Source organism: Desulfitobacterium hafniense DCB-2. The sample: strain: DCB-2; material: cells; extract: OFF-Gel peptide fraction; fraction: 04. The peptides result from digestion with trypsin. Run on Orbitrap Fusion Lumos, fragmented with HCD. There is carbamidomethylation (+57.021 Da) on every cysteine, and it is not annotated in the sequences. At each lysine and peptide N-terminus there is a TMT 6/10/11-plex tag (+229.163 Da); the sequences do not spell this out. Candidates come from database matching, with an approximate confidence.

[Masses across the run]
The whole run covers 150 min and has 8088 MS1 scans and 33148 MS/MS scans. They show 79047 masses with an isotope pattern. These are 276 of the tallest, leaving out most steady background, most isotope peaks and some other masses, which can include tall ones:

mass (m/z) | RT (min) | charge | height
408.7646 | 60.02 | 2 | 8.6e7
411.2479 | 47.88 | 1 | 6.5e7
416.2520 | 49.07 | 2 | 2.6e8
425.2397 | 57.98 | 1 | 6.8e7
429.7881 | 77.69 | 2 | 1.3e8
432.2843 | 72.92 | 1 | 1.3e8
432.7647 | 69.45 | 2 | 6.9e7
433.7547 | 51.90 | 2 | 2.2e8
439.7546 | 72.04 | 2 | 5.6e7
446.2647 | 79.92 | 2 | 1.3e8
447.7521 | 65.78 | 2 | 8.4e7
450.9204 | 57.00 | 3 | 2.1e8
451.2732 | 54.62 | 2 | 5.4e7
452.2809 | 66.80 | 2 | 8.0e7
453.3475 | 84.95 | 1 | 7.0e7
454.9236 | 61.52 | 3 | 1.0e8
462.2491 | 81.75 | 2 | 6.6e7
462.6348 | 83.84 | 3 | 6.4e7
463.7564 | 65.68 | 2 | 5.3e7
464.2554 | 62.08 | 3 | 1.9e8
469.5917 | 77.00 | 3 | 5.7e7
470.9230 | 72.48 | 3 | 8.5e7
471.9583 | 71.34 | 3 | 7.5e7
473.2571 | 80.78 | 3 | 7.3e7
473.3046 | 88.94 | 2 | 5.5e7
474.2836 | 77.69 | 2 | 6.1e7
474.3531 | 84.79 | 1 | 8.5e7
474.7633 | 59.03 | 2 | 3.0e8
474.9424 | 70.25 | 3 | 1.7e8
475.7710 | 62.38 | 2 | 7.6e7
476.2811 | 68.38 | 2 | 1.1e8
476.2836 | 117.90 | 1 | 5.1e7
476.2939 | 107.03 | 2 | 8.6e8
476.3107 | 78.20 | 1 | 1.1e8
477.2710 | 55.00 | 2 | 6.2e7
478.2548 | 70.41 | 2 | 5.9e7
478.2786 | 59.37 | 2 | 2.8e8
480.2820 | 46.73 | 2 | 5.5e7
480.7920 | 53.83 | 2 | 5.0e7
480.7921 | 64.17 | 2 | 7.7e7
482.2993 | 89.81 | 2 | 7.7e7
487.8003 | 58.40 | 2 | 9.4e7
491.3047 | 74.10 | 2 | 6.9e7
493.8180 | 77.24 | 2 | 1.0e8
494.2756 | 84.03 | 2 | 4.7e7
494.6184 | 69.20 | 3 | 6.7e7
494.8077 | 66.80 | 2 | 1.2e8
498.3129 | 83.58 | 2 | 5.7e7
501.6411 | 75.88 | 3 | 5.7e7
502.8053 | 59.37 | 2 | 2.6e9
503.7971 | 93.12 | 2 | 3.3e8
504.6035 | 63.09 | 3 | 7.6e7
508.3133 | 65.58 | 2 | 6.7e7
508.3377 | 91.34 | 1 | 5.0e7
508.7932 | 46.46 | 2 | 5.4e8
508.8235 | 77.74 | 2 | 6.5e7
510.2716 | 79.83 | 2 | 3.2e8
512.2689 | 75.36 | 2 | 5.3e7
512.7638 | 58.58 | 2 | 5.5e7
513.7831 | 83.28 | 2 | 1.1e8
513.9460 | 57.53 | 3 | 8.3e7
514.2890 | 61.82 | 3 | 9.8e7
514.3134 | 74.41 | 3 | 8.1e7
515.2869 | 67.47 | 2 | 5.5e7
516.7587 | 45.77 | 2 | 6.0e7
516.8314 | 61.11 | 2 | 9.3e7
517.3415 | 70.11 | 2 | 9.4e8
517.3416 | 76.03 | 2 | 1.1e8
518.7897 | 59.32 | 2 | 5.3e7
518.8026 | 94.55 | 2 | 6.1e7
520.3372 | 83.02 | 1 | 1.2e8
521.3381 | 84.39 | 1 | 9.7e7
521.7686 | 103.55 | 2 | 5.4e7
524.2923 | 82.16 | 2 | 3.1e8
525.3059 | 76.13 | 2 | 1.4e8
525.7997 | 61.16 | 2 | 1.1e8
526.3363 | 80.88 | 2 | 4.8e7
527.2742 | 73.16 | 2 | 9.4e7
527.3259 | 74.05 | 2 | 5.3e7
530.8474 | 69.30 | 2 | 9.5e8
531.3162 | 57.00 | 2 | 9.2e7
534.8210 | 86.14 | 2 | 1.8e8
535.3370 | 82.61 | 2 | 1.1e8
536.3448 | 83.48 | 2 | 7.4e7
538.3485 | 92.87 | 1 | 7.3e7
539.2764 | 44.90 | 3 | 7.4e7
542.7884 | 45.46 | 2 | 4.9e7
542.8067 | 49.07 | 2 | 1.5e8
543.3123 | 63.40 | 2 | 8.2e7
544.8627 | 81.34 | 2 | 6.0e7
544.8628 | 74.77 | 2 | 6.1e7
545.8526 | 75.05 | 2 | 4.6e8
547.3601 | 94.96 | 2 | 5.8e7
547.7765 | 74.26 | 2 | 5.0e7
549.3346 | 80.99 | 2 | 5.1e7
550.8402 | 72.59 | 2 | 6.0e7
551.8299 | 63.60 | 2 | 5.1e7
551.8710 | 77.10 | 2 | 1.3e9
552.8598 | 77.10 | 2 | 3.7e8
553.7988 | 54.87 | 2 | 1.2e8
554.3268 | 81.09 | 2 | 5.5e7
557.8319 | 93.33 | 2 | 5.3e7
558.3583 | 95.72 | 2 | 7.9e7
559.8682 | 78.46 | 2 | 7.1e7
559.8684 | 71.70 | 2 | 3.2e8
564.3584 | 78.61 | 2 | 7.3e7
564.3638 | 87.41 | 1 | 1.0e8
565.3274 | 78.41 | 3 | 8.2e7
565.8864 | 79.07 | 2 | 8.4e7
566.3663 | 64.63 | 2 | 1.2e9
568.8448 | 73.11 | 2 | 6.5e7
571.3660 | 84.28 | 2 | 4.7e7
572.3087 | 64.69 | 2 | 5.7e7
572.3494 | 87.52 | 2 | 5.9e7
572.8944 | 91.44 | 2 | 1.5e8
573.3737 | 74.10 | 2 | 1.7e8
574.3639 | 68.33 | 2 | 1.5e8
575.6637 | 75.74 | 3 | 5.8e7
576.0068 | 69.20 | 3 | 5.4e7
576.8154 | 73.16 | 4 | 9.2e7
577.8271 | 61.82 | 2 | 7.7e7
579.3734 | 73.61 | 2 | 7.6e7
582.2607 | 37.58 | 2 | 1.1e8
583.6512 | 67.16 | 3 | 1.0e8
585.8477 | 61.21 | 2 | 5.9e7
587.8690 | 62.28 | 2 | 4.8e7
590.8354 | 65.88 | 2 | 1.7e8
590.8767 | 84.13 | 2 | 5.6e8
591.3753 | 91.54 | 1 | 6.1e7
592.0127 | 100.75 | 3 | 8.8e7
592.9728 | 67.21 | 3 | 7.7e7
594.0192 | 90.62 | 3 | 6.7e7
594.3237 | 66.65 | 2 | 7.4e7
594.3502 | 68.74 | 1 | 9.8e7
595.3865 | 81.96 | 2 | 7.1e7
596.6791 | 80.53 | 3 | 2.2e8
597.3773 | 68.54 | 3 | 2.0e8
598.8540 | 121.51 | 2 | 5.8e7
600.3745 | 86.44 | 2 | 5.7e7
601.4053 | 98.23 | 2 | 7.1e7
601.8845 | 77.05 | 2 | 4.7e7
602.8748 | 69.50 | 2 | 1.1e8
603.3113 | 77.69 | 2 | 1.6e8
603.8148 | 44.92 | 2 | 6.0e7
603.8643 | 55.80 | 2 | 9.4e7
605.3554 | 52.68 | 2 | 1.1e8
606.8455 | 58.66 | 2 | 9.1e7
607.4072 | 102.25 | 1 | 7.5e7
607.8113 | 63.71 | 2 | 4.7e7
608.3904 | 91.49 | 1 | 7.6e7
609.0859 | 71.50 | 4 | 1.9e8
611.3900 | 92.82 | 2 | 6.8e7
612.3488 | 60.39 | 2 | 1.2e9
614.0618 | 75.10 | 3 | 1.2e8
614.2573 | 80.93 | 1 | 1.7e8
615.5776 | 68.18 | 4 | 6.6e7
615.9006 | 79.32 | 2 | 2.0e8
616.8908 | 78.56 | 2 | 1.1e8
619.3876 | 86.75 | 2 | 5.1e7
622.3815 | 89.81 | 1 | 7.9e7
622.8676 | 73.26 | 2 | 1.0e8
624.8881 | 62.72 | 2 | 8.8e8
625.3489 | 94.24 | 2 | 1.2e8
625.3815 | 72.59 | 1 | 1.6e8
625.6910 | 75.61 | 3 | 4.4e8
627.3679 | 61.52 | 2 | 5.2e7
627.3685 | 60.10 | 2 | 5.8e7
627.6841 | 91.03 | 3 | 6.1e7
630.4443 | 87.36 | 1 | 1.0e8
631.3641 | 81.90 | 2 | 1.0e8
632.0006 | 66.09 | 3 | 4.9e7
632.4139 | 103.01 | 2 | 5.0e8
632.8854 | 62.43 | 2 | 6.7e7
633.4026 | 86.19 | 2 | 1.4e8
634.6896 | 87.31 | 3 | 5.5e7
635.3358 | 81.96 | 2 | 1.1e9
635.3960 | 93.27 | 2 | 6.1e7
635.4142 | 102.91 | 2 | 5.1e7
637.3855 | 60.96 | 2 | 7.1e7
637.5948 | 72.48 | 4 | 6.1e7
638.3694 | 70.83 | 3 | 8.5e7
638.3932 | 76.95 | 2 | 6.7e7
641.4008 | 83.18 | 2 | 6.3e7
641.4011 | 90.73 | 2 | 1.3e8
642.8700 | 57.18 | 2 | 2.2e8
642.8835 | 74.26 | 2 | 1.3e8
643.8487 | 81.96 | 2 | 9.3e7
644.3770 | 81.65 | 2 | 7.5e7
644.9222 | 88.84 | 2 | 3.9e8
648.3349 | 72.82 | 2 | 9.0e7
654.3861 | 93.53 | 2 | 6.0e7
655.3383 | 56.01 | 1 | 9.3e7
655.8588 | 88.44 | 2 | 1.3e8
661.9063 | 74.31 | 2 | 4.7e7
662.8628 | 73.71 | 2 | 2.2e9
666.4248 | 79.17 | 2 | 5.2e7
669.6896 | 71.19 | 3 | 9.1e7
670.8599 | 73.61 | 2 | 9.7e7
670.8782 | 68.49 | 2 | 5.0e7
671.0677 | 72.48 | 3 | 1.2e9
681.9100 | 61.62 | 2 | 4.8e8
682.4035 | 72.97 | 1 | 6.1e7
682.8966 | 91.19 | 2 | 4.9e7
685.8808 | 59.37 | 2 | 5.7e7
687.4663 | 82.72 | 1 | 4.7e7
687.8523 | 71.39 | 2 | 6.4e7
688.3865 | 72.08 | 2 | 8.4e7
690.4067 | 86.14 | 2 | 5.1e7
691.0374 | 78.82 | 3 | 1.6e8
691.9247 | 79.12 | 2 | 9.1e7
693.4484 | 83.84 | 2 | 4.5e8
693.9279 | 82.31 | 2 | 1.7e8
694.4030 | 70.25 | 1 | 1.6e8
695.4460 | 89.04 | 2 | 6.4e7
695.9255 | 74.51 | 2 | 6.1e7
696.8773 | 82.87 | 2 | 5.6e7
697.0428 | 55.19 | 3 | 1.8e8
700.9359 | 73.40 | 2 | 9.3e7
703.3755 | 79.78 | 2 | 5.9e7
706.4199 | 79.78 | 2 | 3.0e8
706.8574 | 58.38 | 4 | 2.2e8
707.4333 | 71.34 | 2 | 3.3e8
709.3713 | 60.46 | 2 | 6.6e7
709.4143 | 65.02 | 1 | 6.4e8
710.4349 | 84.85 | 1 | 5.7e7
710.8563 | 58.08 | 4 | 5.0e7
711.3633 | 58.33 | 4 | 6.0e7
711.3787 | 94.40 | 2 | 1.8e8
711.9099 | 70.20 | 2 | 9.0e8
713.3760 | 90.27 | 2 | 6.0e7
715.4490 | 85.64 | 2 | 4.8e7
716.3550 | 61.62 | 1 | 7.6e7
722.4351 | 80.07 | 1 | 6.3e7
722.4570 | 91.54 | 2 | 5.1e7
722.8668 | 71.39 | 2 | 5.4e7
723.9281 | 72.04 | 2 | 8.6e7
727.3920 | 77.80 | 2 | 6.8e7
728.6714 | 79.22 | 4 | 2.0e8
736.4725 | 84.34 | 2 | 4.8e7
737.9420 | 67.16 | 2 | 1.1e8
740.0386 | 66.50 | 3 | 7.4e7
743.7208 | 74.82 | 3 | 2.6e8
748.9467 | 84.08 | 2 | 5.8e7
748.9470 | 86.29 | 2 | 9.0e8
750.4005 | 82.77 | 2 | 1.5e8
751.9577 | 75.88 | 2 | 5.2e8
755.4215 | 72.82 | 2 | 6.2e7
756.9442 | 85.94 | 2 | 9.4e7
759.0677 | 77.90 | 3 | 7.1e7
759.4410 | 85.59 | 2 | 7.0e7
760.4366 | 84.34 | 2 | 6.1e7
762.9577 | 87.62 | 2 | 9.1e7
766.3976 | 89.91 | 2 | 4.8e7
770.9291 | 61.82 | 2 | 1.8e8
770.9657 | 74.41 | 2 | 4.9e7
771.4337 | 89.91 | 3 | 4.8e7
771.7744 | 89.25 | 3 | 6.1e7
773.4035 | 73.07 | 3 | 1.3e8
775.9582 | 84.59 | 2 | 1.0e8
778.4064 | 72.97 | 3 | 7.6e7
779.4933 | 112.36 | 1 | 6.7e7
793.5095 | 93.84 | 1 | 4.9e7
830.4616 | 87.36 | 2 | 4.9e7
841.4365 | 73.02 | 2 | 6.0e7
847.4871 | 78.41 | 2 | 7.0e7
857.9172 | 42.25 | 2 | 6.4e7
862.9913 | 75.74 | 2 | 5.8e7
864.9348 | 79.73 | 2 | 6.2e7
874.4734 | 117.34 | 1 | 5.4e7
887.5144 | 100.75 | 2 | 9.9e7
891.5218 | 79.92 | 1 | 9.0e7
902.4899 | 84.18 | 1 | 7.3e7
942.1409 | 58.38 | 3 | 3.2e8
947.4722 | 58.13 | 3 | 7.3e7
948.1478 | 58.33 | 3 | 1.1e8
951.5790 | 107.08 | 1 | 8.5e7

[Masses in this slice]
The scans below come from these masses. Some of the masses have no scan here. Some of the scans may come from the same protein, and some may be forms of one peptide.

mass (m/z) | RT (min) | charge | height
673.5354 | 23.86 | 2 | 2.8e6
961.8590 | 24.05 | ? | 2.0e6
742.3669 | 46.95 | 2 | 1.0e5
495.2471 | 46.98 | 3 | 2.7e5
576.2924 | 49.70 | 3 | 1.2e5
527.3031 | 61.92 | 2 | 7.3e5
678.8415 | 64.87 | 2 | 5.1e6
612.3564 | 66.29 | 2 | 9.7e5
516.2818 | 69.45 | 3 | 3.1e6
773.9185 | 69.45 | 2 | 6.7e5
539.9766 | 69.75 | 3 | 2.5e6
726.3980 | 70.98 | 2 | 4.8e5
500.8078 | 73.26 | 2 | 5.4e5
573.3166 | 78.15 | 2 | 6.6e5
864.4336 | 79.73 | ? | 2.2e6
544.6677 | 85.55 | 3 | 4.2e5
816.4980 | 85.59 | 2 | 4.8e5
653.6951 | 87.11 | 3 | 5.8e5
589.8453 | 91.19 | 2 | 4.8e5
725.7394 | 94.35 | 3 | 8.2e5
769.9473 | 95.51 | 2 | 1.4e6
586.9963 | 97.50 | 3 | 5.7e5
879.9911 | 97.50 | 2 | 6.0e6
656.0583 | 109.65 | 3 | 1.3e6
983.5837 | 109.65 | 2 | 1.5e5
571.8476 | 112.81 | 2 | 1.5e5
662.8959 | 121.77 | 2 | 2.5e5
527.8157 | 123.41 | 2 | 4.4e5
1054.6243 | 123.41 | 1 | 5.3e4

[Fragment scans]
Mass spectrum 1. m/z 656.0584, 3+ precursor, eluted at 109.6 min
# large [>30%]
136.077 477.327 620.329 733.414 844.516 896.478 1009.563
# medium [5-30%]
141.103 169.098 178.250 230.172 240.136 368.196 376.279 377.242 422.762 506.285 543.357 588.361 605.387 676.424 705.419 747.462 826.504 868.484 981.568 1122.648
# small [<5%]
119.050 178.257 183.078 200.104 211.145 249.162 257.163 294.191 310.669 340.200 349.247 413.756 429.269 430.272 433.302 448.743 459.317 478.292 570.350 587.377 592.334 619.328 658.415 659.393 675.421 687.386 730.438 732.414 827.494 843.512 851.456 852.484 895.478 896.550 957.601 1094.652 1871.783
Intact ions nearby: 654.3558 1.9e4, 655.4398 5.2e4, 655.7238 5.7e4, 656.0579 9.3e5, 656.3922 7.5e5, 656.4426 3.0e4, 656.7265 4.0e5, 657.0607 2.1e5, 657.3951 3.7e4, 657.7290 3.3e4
Peak labels: 136.077 immonium Y, 141.103 internal PA-CO, 169.098 internal PA, 200.104 internal AQ, 211.145 internal LP, 230.172 cleaved tag, 240.136 internal PAA, 294.191 y3-H2O 2+, 349.247 a1, 368.196 internal PAAQ, 376.279 y1, 377.242 b1, 413.756 y6-H2O 2+, 422.762 y6 2+, 459.317 y2-H2O, 477.327 y2, 478.292 a2, 506.285 b2, 587.377 y3-H2O, 588.361 y3-NH3, 592.334 a3, 605.387 y3, 620.329 b3, 658.415 y4-H2O, 659.393 y4-NH3, 676.424 y4, 705.419 a4, 730.438 y5-NH3, 733.414 b4, 747.462 y5, 826.504 y6-H2O, 827.494 y6-NH3, 844.516 y6, 868.484 a5, 896.478 b5, 957.601 y7, 981.568 a6, 1009.563 b6, 1094.652 a7, 1122.648 b7
ID: FENLYLLPAAQTK (99%)
From: Septum site-determining protein MinD (Dhaf_4346, B8FUT1)

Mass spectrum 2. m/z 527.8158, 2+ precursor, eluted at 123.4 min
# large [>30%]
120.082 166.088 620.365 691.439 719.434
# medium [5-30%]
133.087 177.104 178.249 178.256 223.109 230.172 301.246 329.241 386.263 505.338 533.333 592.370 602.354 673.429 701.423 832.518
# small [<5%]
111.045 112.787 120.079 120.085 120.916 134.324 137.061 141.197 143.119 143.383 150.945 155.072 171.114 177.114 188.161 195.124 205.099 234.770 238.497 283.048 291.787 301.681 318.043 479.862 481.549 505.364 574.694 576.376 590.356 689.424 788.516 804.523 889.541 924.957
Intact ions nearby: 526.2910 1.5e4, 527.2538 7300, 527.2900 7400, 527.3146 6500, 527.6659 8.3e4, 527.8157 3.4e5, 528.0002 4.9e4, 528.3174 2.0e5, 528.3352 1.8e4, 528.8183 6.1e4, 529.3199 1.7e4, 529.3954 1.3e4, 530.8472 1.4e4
Peak labels: 120.082 immonium F, 143.119 internal IG-CO, 166.088 y1, 171.114 internal IG, 205.099 y2-H2O, 223.109 y2, 230.172 cleaved tag, 301.246 a1, 329.241 b1, 386.263 b2, 505.338 a3, 533.333 b3, 592.370 a4, 602.354 b4-H2O, 620.365 b4, 691.439 a5, 701.423 b5-H2O, 719.434 b5, 804.523 a6, 832.518 b6, 889.541 b7
ID: VGFSVIGF (99%)
From: Nucleotide sugar dehydrogenase (Dhaf_4504, B8FWK7)

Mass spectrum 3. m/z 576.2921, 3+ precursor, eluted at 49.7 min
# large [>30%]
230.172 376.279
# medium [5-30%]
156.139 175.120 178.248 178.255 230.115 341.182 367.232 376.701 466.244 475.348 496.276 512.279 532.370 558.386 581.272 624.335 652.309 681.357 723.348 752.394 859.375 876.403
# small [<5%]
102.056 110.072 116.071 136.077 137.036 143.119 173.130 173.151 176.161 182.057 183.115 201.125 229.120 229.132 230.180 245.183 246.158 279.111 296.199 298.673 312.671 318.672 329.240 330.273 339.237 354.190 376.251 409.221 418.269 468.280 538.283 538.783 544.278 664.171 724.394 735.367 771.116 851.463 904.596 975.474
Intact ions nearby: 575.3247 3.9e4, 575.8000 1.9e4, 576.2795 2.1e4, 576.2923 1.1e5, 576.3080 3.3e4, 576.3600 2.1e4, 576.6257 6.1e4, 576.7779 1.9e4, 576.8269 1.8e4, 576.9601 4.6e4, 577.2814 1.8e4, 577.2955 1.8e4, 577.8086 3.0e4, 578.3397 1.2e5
Peak labels: 102.056 immonium E, 110.072 immonium H, 136.077 immonium Y, 175.120 y1, 229.132 y2-NH3, 230.172 cleaved tag, 246.158 y2, 312.671 b3 2+, 339.237 a1, 341.182 b4 2+, 367.232 b1, 376.701 b5 2+, 409.221 y3, 466.244 y4, 468.280 a2, 496.276 b2, 538.283 b8 2+, 581.272 y5, 624.335 b3, 652.309 y6, 681.357 b4, 723.348 y7, 724.394 a5, 735.367 b5-NH3, 752.394 b5, 851.463 b6, 859.375 y8-NH3, 876.403 y8, 975.474 y9
ID: HEQGAVH[Oxidation]AADGYAR (90%)
From: Acetolactate synthase (Dhaf_3617, B8FQU7)

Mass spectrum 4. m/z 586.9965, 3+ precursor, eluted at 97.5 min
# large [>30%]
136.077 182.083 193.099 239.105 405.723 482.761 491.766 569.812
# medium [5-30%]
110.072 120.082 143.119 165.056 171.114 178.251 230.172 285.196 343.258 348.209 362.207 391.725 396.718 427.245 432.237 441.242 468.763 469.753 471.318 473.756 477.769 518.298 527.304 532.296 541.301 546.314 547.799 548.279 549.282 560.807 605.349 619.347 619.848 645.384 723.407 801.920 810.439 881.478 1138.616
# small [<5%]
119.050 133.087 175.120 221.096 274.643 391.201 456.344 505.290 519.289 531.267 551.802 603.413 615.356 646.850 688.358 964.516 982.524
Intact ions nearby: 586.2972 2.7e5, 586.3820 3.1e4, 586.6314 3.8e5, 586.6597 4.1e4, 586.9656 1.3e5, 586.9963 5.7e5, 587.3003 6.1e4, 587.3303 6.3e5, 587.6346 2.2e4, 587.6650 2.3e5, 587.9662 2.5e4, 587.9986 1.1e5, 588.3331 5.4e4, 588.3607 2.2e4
Peak labels: 110.072 immonium H, 136.077 immonium Y, 143.119 internal IG-CO, 171.114 internal IG, 182.083 y1, 221.096 y2-H2O, 230.172 cleaved tag, 239.105 y2, 343.258 b1, 362.207 b4 2+, 391.201 y4-H2O, 396.718 b5-H2O 2+, 405.723 b5 2+, 432.237 b6-H2O 2+, 441.242 b6 2+, 471.318 b2, 482.761 b7-H2O 2+, 491.766 b7 2+, 532.296 b8-H2O 2+, 541.301 b8 2+, 560.807 b9-H2O 2+, 569.812 b9 2+, 619.347 b10 2+, 619.848 b10 2+ M+1, 723.407 b4, 810.439 b5, 881.478 b6, 964.516 b7-H2O, 982.524 b7, 1138.616 b9
ID: LQDHSATVGVIGLGY (99%)
From: Nucleotide sugar dehydrogenase (Dhaf_4504, B8FWK7)

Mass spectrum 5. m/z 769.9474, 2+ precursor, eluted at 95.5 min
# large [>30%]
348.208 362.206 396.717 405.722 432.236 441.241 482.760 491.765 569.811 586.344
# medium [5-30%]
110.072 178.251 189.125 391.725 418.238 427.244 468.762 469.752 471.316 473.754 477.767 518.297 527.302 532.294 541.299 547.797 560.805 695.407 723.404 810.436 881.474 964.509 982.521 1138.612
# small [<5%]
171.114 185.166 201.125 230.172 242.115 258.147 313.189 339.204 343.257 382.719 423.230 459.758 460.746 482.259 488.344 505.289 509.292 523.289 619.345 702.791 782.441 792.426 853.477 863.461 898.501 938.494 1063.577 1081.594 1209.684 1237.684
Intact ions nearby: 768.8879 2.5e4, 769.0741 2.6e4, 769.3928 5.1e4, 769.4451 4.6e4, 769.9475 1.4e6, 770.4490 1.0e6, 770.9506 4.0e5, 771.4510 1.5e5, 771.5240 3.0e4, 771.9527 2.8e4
Compared with scan 4, this peptide measures about 220.09 Da lighter. Recurring here: that scan's b6, b6 2+, b7, b7 2+, b8 2+, b9, b9 2+ and b10 2+.
Peak labels: 110.072 immonium H, 171.114 y2-H2O, 189.125 y2, 201.125 internal TV, 230.172 cleaved tag, 258.147 internal TVG, 343.257 b1, 432.236 b6-H2O 2+, 441.241 b6 2+, 471.316 b2, 482.760 b7-H2O 2+, 491.765 b7 2+, 532.294 b8-H2O 2+, 541.299 b8 2+, 560.805 b9-H2O 2+, 569.811 b9 2+, 586.344 b3, 619.345 b10 2+, 695.407 a4, 723.404 b4, 782.441 a5, 792.426 b5-H2O, 810.436 b5, 853.477 a6, 863.461 b6-H2O, 881.474 b6, 964.509 b7-H2O, 982.521 b7, 1063.577 b8-H2O, 1081.594 b8, 1138.612 b9, 1209.684 a10, 1237.684 b10
ID: LQDHSATVGVIGL (99%)
From: Nucleotide sugar dehydrogenase (Dhaf_4504, B8FWK7)

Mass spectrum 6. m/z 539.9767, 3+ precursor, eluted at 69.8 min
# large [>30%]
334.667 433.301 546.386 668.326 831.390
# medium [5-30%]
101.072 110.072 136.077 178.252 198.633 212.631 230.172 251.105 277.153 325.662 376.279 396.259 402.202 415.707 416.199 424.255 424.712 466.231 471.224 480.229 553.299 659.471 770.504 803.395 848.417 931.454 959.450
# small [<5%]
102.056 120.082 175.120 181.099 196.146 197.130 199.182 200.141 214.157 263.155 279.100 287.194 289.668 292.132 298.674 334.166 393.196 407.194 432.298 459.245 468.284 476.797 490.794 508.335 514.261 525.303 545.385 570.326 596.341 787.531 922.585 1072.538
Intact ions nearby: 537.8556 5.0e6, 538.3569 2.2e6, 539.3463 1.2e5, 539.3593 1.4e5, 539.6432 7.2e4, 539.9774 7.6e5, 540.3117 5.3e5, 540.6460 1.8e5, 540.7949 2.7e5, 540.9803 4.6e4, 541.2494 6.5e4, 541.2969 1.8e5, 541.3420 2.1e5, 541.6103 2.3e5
Peak labels: 101.072 immonium Q, 102.056 immonium E, 110.072 immonium H, 136.077 immonium Y, 212.631 b2 2+, 230.172 cleaved tag, 251.105 internal DY-CO, 277.153 b3 2+, 279.100 internal DY, 287.194 b1, 292.132 internal YQ, 325.662 b4-H2O 2+, 334.667 b4 2+, 376.279 y1, 396.259 a2, 407.194 b5-H2O 2+, 416.199 b5 2+, 424.255 b2, 433.301 y2, 471.224 b6-H2O 2+, 480.229 b6 2+, 525.303 a3, 546.386 y3, 553.299 b3, 659.471 y4, 668.326 b4, 770.504 y5-NH3, 787.531 y5, 803.395 a5, 831.390 b5, 931.454 a6, 959.450 b6, 1072.538 b7
ID: GHEDYQIIGK (99%)
From: UDP-N-acetylmuramoyl-L-alanyl-D-glutamate--2,6-diaminopimelate ligase (murE, B8FT61)

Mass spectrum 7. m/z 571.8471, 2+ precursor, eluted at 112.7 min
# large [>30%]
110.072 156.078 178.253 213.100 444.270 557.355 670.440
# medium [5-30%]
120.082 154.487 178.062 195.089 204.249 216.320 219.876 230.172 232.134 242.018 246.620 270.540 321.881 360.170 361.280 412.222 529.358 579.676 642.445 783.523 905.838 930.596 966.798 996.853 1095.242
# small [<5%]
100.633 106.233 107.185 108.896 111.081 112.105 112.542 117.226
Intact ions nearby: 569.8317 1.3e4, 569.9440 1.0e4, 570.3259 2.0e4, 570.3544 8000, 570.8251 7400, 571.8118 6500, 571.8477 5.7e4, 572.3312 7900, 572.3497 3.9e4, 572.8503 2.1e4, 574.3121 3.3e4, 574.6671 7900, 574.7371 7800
Peak labels: 110.072 immonium H, 120.082 immonium F, 156.078 y1, 195.089 y2-H2O, 213.100 y2, 230.172 cleaved tag, 360.170 y3, 444.270 b2, 529.358 a3, 557.355 b3, 642.445 a4, 670.440 b4, 783.523 b5, 930.596 b6
ID: VDLIIFGH (99%)
From: Phosphoesterase (Dhaf_3036, B8FZZ8)

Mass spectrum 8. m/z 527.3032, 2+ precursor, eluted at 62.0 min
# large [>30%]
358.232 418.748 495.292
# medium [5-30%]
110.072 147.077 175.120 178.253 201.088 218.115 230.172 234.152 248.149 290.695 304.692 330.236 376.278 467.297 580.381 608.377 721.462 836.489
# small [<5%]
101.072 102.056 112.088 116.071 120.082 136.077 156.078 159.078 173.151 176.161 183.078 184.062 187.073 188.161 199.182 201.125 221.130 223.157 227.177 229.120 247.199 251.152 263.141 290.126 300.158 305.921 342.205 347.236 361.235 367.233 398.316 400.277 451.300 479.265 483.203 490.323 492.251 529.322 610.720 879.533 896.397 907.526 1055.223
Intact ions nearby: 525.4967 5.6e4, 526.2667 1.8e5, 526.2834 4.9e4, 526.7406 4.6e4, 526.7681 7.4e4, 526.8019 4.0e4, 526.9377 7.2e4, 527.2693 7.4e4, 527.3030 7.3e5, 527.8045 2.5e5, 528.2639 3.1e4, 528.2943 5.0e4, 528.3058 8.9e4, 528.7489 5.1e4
Peak labels: 101.072 immonium Q, 110.072 immonium H, 147.077 y1, 159.078 internal DA-CO, 187.073 internal DA, 199.182 internal LL-CO, 201.088 y2-NH3, 201.125 internal LD-CO, 218.115 y2, 223.157 internal HL-CO, 227.177 internal LL, 229.120 internal LD, 230.172 cleaved tag, 251.152 internal HL, 300.158 internal LDA, 330.236 a1, 342.205 internal LLD, 358.232 b1, 361.235 b4 2+, 418.748 b5 2+, 467.297 a2, 479.265 internal HLLD, 495.292 b2, 580.381 a3, 608.377 b3, 721.462 b4, 836.489 b5, 879.533 a6, 907.526 b6
ID: QHLLDAQ (95%)
From: Probable nitronate monooxygenase (Dhaf_3815, B8FRS1)

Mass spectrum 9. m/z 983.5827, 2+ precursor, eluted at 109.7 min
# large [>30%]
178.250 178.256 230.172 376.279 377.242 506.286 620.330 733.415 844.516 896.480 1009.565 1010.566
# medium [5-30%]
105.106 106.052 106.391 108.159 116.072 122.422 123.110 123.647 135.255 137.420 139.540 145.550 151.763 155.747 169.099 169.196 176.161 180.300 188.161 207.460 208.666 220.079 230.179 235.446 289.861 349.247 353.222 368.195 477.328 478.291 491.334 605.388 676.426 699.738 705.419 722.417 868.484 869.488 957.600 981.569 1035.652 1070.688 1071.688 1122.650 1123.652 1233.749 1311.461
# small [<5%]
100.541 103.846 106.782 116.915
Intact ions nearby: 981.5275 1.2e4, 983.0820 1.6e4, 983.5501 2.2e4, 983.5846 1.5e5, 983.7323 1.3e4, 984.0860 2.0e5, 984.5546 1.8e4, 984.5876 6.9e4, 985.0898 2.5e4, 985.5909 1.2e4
The same neutral mass as scan 1, in a different charge state and at about the same time. Recurring here: scan 1's b6, b7, y1, y2, y3, y4, y6 and y7.
Peak labels: 169.099 internal PA, 230.172 cleaved tag, 349.247 a1, 353.222 internal LPAA, 368.195 internal PAAQ, 376.279 y1, 377.242 b1, 477.328 y2, 478.291 a2, 506.286 b2, 605.388 y3, 620.330 b3, 676.426 y4, 705.419 a4, 733.415 b4, 844.516 y6, 868.484 a5, 896.480 b5, 957.600 y7, 981.569 a6, 1009.565 b6, 1070.688 y8, 1071.688 y8 M+1, 1122.650 b7, 1123.652 b7 M+1, 1233.749 y9
ID: FENLYLLPAAQTK (99%)
From: Septum site-determining protein MinD (Dhaf_4346, B8FUT1)

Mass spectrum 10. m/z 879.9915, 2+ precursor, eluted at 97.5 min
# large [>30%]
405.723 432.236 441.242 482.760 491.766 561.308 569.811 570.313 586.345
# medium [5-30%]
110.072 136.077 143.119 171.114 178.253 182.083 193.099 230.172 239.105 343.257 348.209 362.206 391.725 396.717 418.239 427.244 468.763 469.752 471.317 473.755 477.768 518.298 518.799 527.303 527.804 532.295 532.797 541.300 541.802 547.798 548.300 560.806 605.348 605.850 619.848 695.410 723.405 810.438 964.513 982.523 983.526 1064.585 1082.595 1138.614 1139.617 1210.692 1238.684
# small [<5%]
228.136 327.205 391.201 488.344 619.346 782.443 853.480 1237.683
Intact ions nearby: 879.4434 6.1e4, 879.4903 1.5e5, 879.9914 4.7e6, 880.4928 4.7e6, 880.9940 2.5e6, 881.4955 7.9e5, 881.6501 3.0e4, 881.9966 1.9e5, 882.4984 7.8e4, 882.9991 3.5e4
The same neutral mass as scan 4, at another charge and at about the same time. Shared peaks include that scan's b7, b7 2+, b8 2+, b9, b9 2+, b10 2+, y1 and y2.
Peak labels: 110.072 immonium H, 136.077 immonium Y, 143.119 internal IG-CO, 171.114 internal IG, 182.083 y1, 228.136 internal GLG, 230.172 cleaved tag, 239.105 y2, 327.205 internal GVIG, 343.257 b1, 391.201 y4-H2O, 471.317 b2, 482.760 b7-H2O 2+, 491.766 b7 2+, 532.295 b8-H2O 2+, 532.797 b8-H2O 2+ M+1, 541.300 b8 2+, 541.802 b8 2+ M+1, 560.806 b9-H2O 2+, 569.811 b9 2+, 586.345 b3, 619.346 b10 2+, 695.410 a4, 723.405 b4, 782.443 a5, 810.438 b5, 964.513 b7-H2O, 982.523 b7, 983.526 b7 M+1, 1138.614 b9, 1237.683 b10
ID: LQDHSATVGVIGLGY (99%)
From: Nucleotide sugar dehydrogenase (Dhaf_4504, B8FWK7)

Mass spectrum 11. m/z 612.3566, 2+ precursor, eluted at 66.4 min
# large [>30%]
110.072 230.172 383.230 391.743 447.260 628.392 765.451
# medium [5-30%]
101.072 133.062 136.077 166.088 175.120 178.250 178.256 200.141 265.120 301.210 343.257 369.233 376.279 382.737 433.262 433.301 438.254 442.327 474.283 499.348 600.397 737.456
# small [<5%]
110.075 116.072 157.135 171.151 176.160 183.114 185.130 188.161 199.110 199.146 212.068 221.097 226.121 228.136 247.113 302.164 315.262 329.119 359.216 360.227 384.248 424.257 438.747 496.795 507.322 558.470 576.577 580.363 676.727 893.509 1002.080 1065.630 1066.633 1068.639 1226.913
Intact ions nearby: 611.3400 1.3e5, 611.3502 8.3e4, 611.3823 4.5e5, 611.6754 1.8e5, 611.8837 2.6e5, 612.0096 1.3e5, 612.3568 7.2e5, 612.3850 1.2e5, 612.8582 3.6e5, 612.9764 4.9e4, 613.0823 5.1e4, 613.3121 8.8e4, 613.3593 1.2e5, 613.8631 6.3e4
Peak labels: 101.072 immonium Q, 110.072 immonium H, 133.062 y1, 171.151 internal VV-CO, 199.146 internal VV, 200.141 internal QV-CO, 228.136 internal QV, 230.172 cleaved tag, 315.262 a1, 343.257 b1, 383.230 b5 2+, 438.254 b6-H2O 2+, 438.747 b6-NH3 2+, 442.327 b2, 447.260 b6 2+, 496.795 b7 2+, 499.348 b3, 600.397 a4, 628.392 b4, 737.456 a5, 765.451 b5, 893.509 b6
ID: LVGEHQVVN (99%)
From: tetrahydrofolate synthase (Dhaf_4360, B8FVG3)

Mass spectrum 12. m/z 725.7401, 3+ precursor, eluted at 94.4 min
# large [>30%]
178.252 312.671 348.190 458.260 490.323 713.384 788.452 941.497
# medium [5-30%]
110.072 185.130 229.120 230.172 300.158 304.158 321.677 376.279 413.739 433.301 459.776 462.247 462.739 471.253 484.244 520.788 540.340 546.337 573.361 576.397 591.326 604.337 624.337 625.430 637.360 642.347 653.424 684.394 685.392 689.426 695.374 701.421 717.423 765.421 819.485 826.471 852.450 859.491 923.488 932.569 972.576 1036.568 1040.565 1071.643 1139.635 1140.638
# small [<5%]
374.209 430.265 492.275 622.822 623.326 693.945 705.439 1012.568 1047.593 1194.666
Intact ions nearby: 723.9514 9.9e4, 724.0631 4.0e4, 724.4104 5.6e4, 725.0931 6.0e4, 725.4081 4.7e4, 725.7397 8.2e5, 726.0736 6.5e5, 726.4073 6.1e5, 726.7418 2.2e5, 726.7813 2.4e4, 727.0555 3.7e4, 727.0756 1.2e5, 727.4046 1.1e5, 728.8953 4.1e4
Peak labels: 185.130 internal AL, 229.120 internal LD, 230.172 cleaved tag, 300.158 internal ALD, 376.279 y1, 430.265 a3, 433.301 y2, 458.260 b3, 462.247 y7 2+, 484.244 internal PSALD, 490.323 y3, 573.361 y4-CH4SO, 624.337 b5-H2O, 637.360 y4, 642.347 b5, 685.392 a6, 695.374 b6-H2O, 701.421 y5-CH4SO, 713.384 b6, 765.421 y5, 788.452 y6-CH4SO, 826.471 b7, 852.450 y6, 859.491 y7-CH4SO, 923.488 y7, 941.497 b8, 972.576 y8-CH4SO, 1012.568 a9, 1036.568 y8, 1040.565 b9, 1071.643 y9-CH4SO, 1139.635 b10, 1140.638 b10 M+1
ID: GGNPSALDVVLASQM[Oxidation]GGK (99%)
From: ATP-dependent 6-phosphofructokinase (pfkA, B8FYU5)

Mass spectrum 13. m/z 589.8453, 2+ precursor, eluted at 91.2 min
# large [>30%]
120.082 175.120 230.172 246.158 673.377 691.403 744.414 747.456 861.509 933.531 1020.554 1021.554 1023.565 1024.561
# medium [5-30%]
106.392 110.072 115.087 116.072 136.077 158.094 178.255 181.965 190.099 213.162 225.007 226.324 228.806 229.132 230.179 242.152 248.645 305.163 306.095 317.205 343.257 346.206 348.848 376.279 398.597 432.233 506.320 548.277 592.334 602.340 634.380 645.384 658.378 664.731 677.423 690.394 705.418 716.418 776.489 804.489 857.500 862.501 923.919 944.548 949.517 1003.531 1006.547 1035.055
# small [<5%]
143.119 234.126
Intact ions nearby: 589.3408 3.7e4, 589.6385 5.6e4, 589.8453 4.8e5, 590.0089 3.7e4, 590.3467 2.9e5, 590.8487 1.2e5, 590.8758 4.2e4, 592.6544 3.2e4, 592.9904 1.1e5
Peak labels: 120.082 immonium F, 158.094 y1-NH3, 175.120 y1, 230.172 cleaved tag, 242.152 internal LGA, 305.163 y2-NH3, 317.205 b1, 432.233 b2, 602.340 b4, 645.384 a5, 673.377 b5, 716.418 a6, 744.414 b6, 747.456 y7, 857.500 b7
ID: SDLGAALFR (99%)
From: Uncharacterized protein (Dhaf_1570, B8FP95)

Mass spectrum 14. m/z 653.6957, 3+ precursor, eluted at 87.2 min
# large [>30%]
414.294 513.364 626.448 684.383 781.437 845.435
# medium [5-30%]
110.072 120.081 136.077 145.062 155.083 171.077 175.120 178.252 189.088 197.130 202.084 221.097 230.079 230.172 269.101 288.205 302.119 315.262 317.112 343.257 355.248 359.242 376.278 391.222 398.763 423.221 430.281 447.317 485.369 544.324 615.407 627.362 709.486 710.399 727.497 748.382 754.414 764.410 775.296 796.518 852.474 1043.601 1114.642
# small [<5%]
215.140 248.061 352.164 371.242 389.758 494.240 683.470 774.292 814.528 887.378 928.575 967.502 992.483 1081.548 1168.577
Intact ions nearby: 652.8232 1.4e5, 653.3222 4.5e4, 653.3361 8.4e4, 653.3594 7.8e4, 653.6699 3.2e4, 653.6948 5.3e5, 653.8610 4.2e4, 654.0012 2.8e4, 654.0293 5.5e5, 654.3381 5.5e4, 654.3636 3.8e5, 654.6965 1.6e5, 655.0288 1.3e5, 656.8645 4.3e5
Peak labels: 145.062 internal SG, 155.083 internal PG, 171.077 internal TS-H2O, 175.120 y1, 189.088 internal TS, 197.130 internal LT-H2O, 202.084 internal SGG, 215.140 internal LT, 230.079 internal GGD, 230.172 cleaved tag, 288.205 y2, 302.119 internal PGM[Oxidation], 315.262 a1, 317.112 internal SGGD, 343.257 b1, 359.242 y3, 391.222 y8-CH4SO 2+, 414.294 b2, 423.221 y8 2+, 430.281 y4, 485.369 a3, 513.364 b3, 544.324 y5, 626.448 b4, 627.362 y6-CH4SO, 684.383 y7-CH4SO, 709.486 b5-H2O, 727.497 b5, 748.382 y7, 781.437 y8-CH4SO, 796.518 b6-H2O, 814.528 b6, 845.435 y8, 852.474 y9-CH4SO, 928.575 b8, 967.502 y10-CH4SO, 1043.601 b9, 1081.548 y12-CH4SO, 1114.642 b10, 1168.577 y13-CH4SO
ID: IAVLTSGGDAPGM[Oxidation]NAAIR (99%)
From: ATP-dependent 6-phosphofructokinase (pfkA, B8FYU5)

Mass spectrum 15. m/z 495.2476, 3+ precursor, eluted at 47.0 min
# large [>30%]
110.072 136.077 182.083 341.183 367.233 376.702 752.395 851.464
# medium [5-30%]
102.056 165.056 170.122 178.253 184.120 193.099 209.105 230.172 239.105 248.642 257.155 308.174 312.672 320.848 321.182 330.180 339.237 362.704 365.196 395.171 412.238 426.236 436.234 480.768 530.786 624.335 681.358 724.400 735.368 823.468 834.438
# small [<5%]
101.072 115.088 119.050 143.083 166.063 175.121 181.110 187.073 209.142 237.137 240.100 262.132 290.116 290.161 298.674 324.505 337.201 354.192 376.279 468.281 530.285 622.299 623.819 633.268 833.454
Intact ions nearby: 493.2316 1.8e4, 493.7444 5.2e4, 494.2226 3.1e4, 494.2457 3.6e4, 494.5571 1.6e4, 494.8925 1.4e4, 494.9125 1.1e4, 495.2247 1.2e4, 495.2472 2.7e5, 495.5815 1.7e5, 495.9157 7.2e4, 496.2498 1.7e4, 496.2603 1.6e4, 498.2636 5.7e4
Against scan 3, this peptide measures about 243.13 Da lighter. The peaks in common include scan 3's b1, b3, b3 2+, b4, b4 2+, b5, b5 2+ and b6. Moved by the same mass: that scan's y8 to 633.268 (y6 here).
Peak labels: 101.072 immonium Q, 102.056 immonium E, 110.072 immonium H, 115.088 internal AA-CO, 136.077 immonium Y, 143.083 internal AA, 181.110 internal HA-CO, 182.083 y1, 184.120 b1 2+, 187.073 internal AD, 209.105 internal HA, 209.142 internal VH-CO, 230.172 cleaved tag, 237.137 internal VH, 239.105 y2, 248.642 b2 2+, 308.174 internal AVH, 312.672 b3 2+, 339.237 a1, 341.183 b4 2+, 365.196 internal GAVH, 367.233 b1, 376.702 b5 2+, 395.171 internal HAAD, 426.236 b6 2+, 468.281 a2, 530.285 b8 2+, 530.786 b8 2+ M+1, 624.335 b3, 633.268 y6, 681.358 b4, 724.400 a5, 735.368 b5-NH3, 752.395 b5, 823.468 a6, 833.454 b6-H2O, 834.438 b6-NH3, 851.464 b6
ID: HEQGAVHAADGY (99%)
From: Acetolactate synthase (Dhaf_3617, B8FQU7)

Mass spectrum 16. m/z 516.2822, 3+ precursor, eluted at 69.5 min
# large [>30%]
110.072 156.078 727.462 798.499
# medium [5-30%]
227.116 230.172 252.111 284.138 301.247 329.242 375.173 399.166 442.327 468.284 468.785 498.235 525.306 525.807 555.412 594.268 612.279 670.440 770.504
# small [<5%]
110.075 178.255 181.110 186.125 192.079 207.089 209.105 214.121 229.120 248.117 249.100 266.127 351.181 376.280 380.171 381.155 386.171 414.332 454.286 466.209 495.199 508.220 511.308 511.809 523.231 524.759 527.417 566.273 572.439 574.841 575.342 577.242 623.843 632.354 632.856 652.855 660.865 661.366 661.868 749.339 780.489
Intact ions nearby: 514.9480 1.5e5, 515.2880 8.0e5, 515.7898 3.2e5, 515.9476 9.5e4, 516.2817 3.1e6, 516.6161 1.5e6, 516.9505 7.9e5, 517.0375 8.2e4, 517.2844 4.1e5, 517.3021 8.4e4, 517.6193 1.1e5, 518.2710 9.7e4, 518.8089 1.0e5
Peak labels: 110.072 immonium H, 156.078 y1, 186.125 internal NV-CO, 209.105 y2-H2O, 214.121 internal NV, 227.116 y2, 229.120 internal ID, 230.172 cleaved tag, 252.111 internal HN, 266.127 y3-H2O, 284.138 y3, 301.247 a1, 329.242 b1, 351.181 internal HNV, 375.173 y7 2+, 380.171 internal GAHN, 381.155 y4-H2O, 386.171 internal NVDG, 399.166 y4, 414.332 a2, 442.327 b2, 466.209 internal HNVD, 468.284 b7 2+, 468.785 b7 2+ M+1, 498.235 y5, 525.306 b8 2+, 525.807 b8 2+ M+1, 527.417 a3, 555.412 b3, 574.841 b9 2+, 594.268 y6-H2O, 612.279 y6, 623.843 b10-NH3 2+, 632.354 b10 2+, 632.856 b10 2+ M+1, 660.865 b11 2+, 661.366 b11 2+ M+1, 661.868 b11 2+ M+2, 670.440 b4, 727.462 b5, 749.339 y7, 770.504 a6, 780.489 b6-H2O, 798.499 b6
ID: VLIDGAHNVDGAH (99%)
From: tetrahydrofolate synthase (Dhaf_4360, B8FVG3)

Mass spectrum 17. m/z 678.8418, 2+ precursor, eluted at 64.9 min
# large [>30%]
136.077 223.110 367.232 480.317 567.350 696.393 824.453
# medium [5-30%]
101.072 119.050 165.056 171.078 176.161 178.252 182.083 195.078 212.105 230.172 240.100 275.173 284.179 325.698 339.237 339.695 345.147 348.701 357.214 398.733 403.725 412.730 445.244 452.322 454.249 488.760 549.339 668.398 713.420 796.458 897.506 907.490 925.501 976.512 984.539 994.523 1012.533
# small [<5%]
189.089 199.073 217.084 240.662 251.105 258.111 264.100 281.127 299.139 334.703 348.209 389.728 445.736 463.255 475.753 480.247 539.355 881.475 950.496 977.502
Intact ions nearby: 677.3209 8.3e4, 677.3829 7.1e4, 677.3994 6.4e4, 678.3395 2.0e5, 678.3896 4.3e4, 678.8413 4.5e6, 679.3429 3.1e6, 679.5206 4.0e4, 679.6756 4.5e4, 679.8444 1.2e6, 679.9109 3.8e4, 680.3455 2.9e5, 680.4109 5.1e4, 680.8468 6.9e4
Peak labels: 101.072 immonium Q, 136.077 immonium Y, 171.078 internal TS-H2O, 182.083 y1, 189.089 internal TS, 199.073 internal SE-H2O, 217.084 internal SE, 223.110 internal SY-CO, 230.172 cleaved tag, 240.100 internal EQ-H2O, 251.105 internal SY, 258.111 internal EQ, 339.237 a1, 339.695 b4-H2O 2+, 345.147 y2, 348.701 b4 2+, 367.232 b1, 403.725 b5-H2O 2+, 412.730 b5 2+, 452.322 a2, 454.249 b6-H2O 2+, 463.255 b6 2+, 480.317 b2, 539.355 a3, 549.339 b3-H2O, 567.350 b3, 668.398 a4, 696.393 b4, 796.458 a5, 824.453 b5, 897.506 a6, 907.490 b6-H2O, 925.501 b6, 984.539 a7, 994.523 b7-H2O, 1012.533 b7
ID: HLSEQTSYY (98%)
From: Cyclic nucleotide-binding protein (Dhaf_0733, B8FW11)

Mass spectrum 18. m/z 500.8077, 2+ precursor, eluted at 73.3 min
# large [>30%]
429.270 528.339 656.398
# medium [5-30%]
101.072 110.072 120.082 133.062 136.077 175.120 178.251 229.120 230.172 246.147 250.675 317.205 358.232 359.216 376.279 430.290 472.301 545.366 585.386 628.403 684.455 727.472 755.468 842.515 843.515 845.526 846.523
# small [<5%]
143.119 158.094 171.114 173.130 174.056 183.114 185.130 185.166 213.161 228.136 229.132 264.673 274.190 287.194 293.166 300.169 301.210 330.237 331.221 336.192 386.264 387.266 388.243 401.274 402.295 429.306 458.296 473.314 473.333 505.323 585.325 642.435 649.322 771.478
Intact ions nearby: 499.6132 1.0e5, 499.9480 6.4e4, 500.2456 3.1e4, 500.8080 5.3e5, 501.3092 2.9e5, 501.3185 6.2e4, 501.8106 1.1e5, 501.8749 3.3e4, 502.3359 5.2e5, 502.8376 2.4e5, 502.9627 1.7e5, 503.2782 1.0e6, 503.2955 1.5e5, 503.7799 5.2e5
Peak labels: 101.072 immonium Q, 133.062 y1, 143.119 internal AV-CO, 171.114 internal AV, 185.166 internal VL-CO, 213.161 internal VL, 228.136 y2-H2O, 229.120 y2-NH3, 230.172 cleaved tag, 246.147 y2, 330.237 a1, 358.232 b1, 401.274 a2, 429.270 b2, 528.339 b3, 628.403 a4, 656.398 b4, 727.472 a5, 755.468 b5
ID: QAVQVLN (75%)
From: TRAP dicarboxylate transporter-DctP subunit (Dhaf_1793, B8FQE9), if the peptide is right

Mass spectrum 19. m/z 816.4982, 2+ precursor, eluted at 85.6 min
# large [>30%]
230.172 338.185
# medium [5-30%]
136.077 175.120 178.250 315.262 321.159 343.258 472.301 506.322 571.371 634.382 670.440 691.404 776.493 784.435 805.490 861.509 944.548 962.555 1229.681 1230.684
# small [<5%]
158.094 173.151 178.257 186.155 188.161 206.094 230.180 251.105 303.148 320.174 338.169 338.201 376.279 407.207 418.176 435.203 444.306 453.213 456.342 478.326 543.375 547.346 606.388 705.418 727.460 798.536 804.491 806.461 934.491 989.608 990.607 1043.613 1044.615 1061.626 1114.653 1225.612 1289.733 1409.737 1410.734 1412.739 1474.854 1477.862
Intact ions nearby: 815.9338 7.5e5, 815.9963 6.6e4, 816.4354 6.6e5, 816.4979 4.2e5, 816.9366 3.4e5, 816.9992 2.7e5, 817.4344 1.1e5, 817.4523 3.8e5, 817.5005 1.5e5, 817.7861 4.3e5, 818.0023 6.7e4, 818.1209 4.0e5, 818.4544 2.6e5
Peak labels: 230.172 cleaved tag, 315.262 a1, 343.258 b1, 376.279 y1, 444.306 a2, 472.301 b2, 543.375 a3, 547.346 y3, 571.371 b3, 670.440 b4, 705.418 y5, 727.460 b5, 806.461 y6, 944.548 y8-H2O, 962.555 y8, 1043.613 y9-H2O, 1061.626 y9, 1289.733 y11
ID: LEVVGVTGTNGK (99%)
From: UDP-N-acetylmuramoyl-L-alanyl-D-glutamate--2,6-diaminopimelate ligase (murE, B8FT61)

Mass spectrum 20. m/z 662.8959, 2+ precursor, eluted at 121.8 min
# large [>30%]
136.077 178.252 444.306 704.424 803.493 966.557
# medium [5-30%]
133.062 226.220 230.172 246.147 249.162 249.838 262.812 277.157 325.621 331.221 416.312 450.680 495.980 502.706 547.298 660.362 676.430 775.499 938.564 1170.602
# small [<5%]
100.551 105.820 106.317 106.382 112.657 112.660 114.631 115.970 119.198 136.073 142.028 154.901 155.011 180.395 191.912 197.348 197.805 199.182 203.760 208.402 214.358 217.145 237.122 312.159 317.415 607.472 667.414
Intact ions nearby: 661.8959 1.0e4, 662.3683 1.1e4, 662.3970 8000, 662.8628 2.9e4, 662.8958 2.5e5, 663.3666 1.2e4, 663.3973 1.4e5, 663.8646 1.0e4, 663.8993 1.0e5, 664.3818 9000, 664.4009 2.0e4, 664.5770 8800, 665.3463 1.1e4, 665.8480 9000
Peak labels: 133.062 y1, 136.077 immonium Y, 230.172 cleaved tag, 246.147 y2, 249.162 internal YL-CO, 277.157 internal YL, 331.221 b1, 416.312 a2, 444.306 b2, 676.430 a4, 704.424 b4, 775.499 a5, 803.493 b5, 938.564 a6, 966.557 b6
ID: TLPYVYLLN (99%)
From: Geranylgeranyl pyrophosphate synthase-like protein (Dhaf_0098, B8FY62)

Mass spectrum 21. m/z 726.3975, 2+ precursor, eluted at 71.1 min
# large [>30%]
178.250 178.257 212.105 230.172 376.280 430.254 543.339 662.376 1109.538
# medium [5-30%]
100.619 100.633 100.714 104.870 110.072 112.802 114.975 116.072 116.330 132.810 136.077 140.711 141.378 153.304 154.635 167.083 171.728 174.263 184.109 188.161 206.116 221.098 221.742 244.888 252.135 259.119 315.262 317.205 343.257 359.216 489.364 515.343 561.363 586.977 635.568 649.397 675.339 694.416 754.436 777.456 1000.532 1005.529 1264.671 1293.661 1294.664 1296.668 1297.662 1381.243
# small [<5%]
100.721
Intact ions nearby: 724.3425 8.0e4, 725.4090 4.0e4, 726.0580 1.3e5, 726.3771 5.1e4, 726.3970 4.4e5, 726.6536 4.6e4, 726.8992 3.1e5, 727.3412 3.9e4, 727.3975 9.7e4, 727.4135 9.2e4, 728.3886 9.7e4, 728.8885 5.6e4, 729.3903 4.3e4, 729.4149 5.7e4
Peak labels: 230.172 cleaved tag, 315.262 a1, 343.257 b1, 376.280 y1, 489.364 y2, 649.397 y3, 675.339 b4, 777.456 y4, 1109.538 y7
ID: IGCDQCLK (98%)
From: Probable nitronate monooxygenase (Dhaf_3815, B8FRS1)

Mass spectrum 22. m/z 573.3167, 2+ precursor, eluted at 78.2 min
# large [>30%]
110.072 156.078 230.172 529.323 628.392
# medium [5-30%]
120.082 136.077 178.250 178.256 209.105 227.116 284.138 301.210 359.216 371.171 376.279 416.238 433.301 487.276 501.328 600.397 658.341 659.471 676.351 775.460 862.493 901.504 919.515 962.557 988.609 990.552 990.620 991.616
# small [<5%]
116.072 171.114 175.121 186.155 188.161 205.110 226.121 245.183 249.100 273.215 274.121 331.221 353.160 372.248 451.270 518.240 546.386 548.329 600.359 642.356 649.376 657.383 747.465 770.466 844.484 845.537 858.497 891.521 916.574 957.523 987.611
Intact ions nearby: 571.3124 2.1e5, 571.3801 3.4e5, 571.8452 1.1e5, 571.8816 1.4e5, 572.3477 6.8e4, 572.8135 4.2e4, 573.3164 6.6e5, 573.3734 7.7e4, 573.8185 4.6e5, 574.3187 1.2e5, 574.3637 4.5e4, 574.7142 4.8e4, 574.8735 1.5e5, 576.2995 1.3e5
Peak labels: 110.072 immonium H, 120.082 immonium F, 156.078 y1, 171.114 internal GL, 209.105 y2-H2O, 227.116 y2, 230.172 cleaved tag, 284.138 y3, 331.221 a1, 353.160 y4-H2O, 359.216 b1, 371.171 y4, 416.238 b2, 501.328 a3, 518.240 y5, 529.323 b3, 600.397 a4, 628.392 b4, 747.465 a5, 775.460 b5, 844.484 b6-H2O, 862.493 b6, 891.521 a7, 901.504 b7-H2O, 919.515 b7, 962.557 a8, 990.552 b8
ID: EGLVFSGAH (99%)
From: Probable nitronate monooxygenase (Dhaf_3815, B8FRS1)

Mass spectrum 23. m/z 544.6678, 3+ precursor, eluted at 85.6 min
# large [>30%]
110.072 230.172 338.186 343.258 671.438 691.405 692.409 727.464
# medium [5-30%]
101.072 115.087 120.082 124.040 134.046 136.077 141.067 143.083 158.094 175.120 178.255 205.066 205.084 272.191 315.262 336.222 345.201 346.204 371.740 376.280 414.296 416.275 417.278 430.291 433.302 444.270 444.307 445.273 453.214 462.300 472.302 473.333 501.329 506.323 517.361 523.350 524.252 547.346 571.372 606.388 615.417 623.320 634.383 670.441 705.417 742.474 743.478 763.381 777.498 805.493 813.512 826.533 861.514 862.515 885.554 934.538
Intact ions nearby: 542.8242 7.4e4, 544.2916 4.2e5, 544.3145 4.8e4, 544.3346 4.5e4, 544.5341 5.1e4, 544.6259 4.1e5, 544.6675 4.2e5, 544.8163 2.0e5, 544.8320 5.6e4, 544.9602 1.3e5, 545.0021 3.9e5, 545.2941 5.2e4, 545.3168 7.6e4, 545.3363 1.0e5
Same neutral mass as scan 19, at another charge and at about the same time. The peaks in common include that scan's b1, b2, b3, b4, b5, y1, y3 and y5.
Peak labels: 230.172 cleaved tag, 315.262 a1, 343.258 b1, 376.280 y1, 416.275 y2-NH3, 433.302 y2, 444.270 y7-H2O 2+, 444.307 a2, 472.302 b2, 547.346 y3, 571.372 b3, 670.441 b4, 705.417 y5, 727.464 b5, 826.533 b6
ID: LEVVGVTGTNGK (99%)
From: UDP-N-acetylmuramoyl-L-alanyl-D-glutamate--2,6-diaminopimelate ligase (murE, B8FT61)

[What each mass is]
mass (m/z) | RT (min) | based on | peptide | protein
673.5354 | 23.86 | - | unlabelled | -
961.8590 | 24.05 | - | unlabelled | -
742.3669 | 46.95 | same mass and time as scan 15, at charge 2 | HEQGAVHAADGY | Acetolactate synthase (B8FQU7)
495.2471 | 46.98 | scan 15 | HEQGAVHAADGY | Acetolactate synthase (B8FQU7)
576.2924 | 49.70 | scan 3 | HEQGAVH[Oxidation]AADGYAR | Acetolactate synthase (B8FQU7)
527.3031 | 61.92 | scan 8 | QHLLDAQ | Probable nitronate monooxygenase (B8FRS1)
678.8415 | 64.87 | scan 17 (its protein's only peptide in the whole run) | HLSEQTSYY | Cyclic nucleotide-binding protein (B8FW11) (rests on one peptide)
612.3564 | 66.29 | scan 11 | LVGEHQVVN | tetrahydrofolate synthase (B8FVG3)
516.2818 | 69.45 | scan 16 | VLIDGAHNVDGAH | tetrahydrofolate synthase (B8FVG3)
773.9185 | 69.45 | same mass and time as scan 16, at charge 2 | VLIDGAHNVDGAH | tetrahydrofolate synthase (B8FVG3)
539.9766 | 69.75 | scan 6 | GHEDYQIIGK | murE
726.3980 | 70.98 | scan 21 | IGCDQCLK | Probable nitronate monooxygenase (B8FRS1)
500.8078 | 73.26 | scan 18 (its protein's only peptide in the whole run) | QAVQVLN (uncertain) | TRAP dicarboxylate transporter-DctP subunit (B8FQE9), if the peptide is right (rests on one peptide)
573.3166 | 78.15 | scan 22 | EGLVFSGAH | Probable nitronate monooxygenase (B8FRS1)
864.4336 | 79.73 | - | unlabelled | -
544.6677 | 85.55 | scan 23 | LEVVGVTGTNGK | murE
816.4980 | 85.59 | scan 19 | LEVVGVTGTNGK | murE
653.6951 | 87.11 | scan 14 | IAVLTSGGDAPGM[Oxidation]NAAIR | pfkA
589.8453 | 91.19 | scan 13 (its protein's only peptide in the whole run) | SDLGAALFR | Uncharacterized protein (B8FP95) (rests on one peptide)
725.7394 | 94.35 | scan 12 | GGNPSALDVVLASQM[Oxidation]GGK | pfkA
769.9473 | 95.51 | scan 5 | LQDHSATVGVIGL | Nucleotide sugar dehydrogenase (B8FWK7)
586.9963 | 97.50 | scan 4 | LQDHSATVGVIGLGY | Nucleotide sugar dehydrogenase (B8FWK7)
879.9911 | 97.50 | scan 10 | LQDHSATVGVIGLGY | Nucleotide sugar dehydrogenase (B8FWK7)
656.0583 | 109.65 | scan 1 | FENLYLLPAAQTK | Septum site-determining protein MinD (B8FUT1)
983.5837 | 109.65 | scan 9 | FENLYLLPAAQTK | Septum site-determining protein MinD (B8FUT1)
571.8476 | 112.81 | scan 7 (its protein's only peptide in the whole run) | VDLIIFGH | Phosphoesterase (B8FZZ8) (rests on one peptide)
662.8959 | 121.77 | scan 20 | TLPYVYLLN | Geranylgeranyl pyrophosphate synthase-like protein (B8FY62)
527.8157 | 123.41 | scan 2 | VGFSVIGF | Nucleotide sugar dehydrogenase (B8FWK7)
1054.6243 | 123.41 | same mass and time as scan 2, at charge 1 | VGFSVIGF | Nucleotide sugar dehydrogenase (B8FWK7)

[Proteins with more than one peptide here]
- Scans 2, 4, 5 and 10: 3 peptides of Nucleotide sugar dehydrogenase (Dhaf_4504, B8FWK7). These scans cover residues 22-36 and 48-55 of its 451 residues.
- Scans 3 and 15: 2 peptides of Acetolactate synthase (Dhaf_3617, B8FQU7). These scans cover residues 48-61 of its 563 residues.
- Scans 6, 19 and 23: 2 peptides of UDP-N-acetylmuramoyl-L-alanyl-D-glutamate--2,6-diaminopimelate ligase (murE, B8FT61). These scans cover residues 108-119 and 464-473 of its 495 residues.
- Scans 8, 21 and 22: 3 peptides of Probable nitronate monooxygenase (Dhaf_3815, B8FRS1). These scans cover residues 212-218, 253-260 and 282-290 of its 314 residues.
- Scans 11 and 16: 2 peptides of tetrahydrofolate synthase (Dhaf_4360, B8FVG3). These scans cover residues 280-288 and 334-346 of its 459 residues.
- Scans 12 and 14: 2 peptides of ATP-dependent 6-phosphofructokinase (pfkA, B8FYU5). These scans cover residues 8-25 and 257-274 of its 323 residues.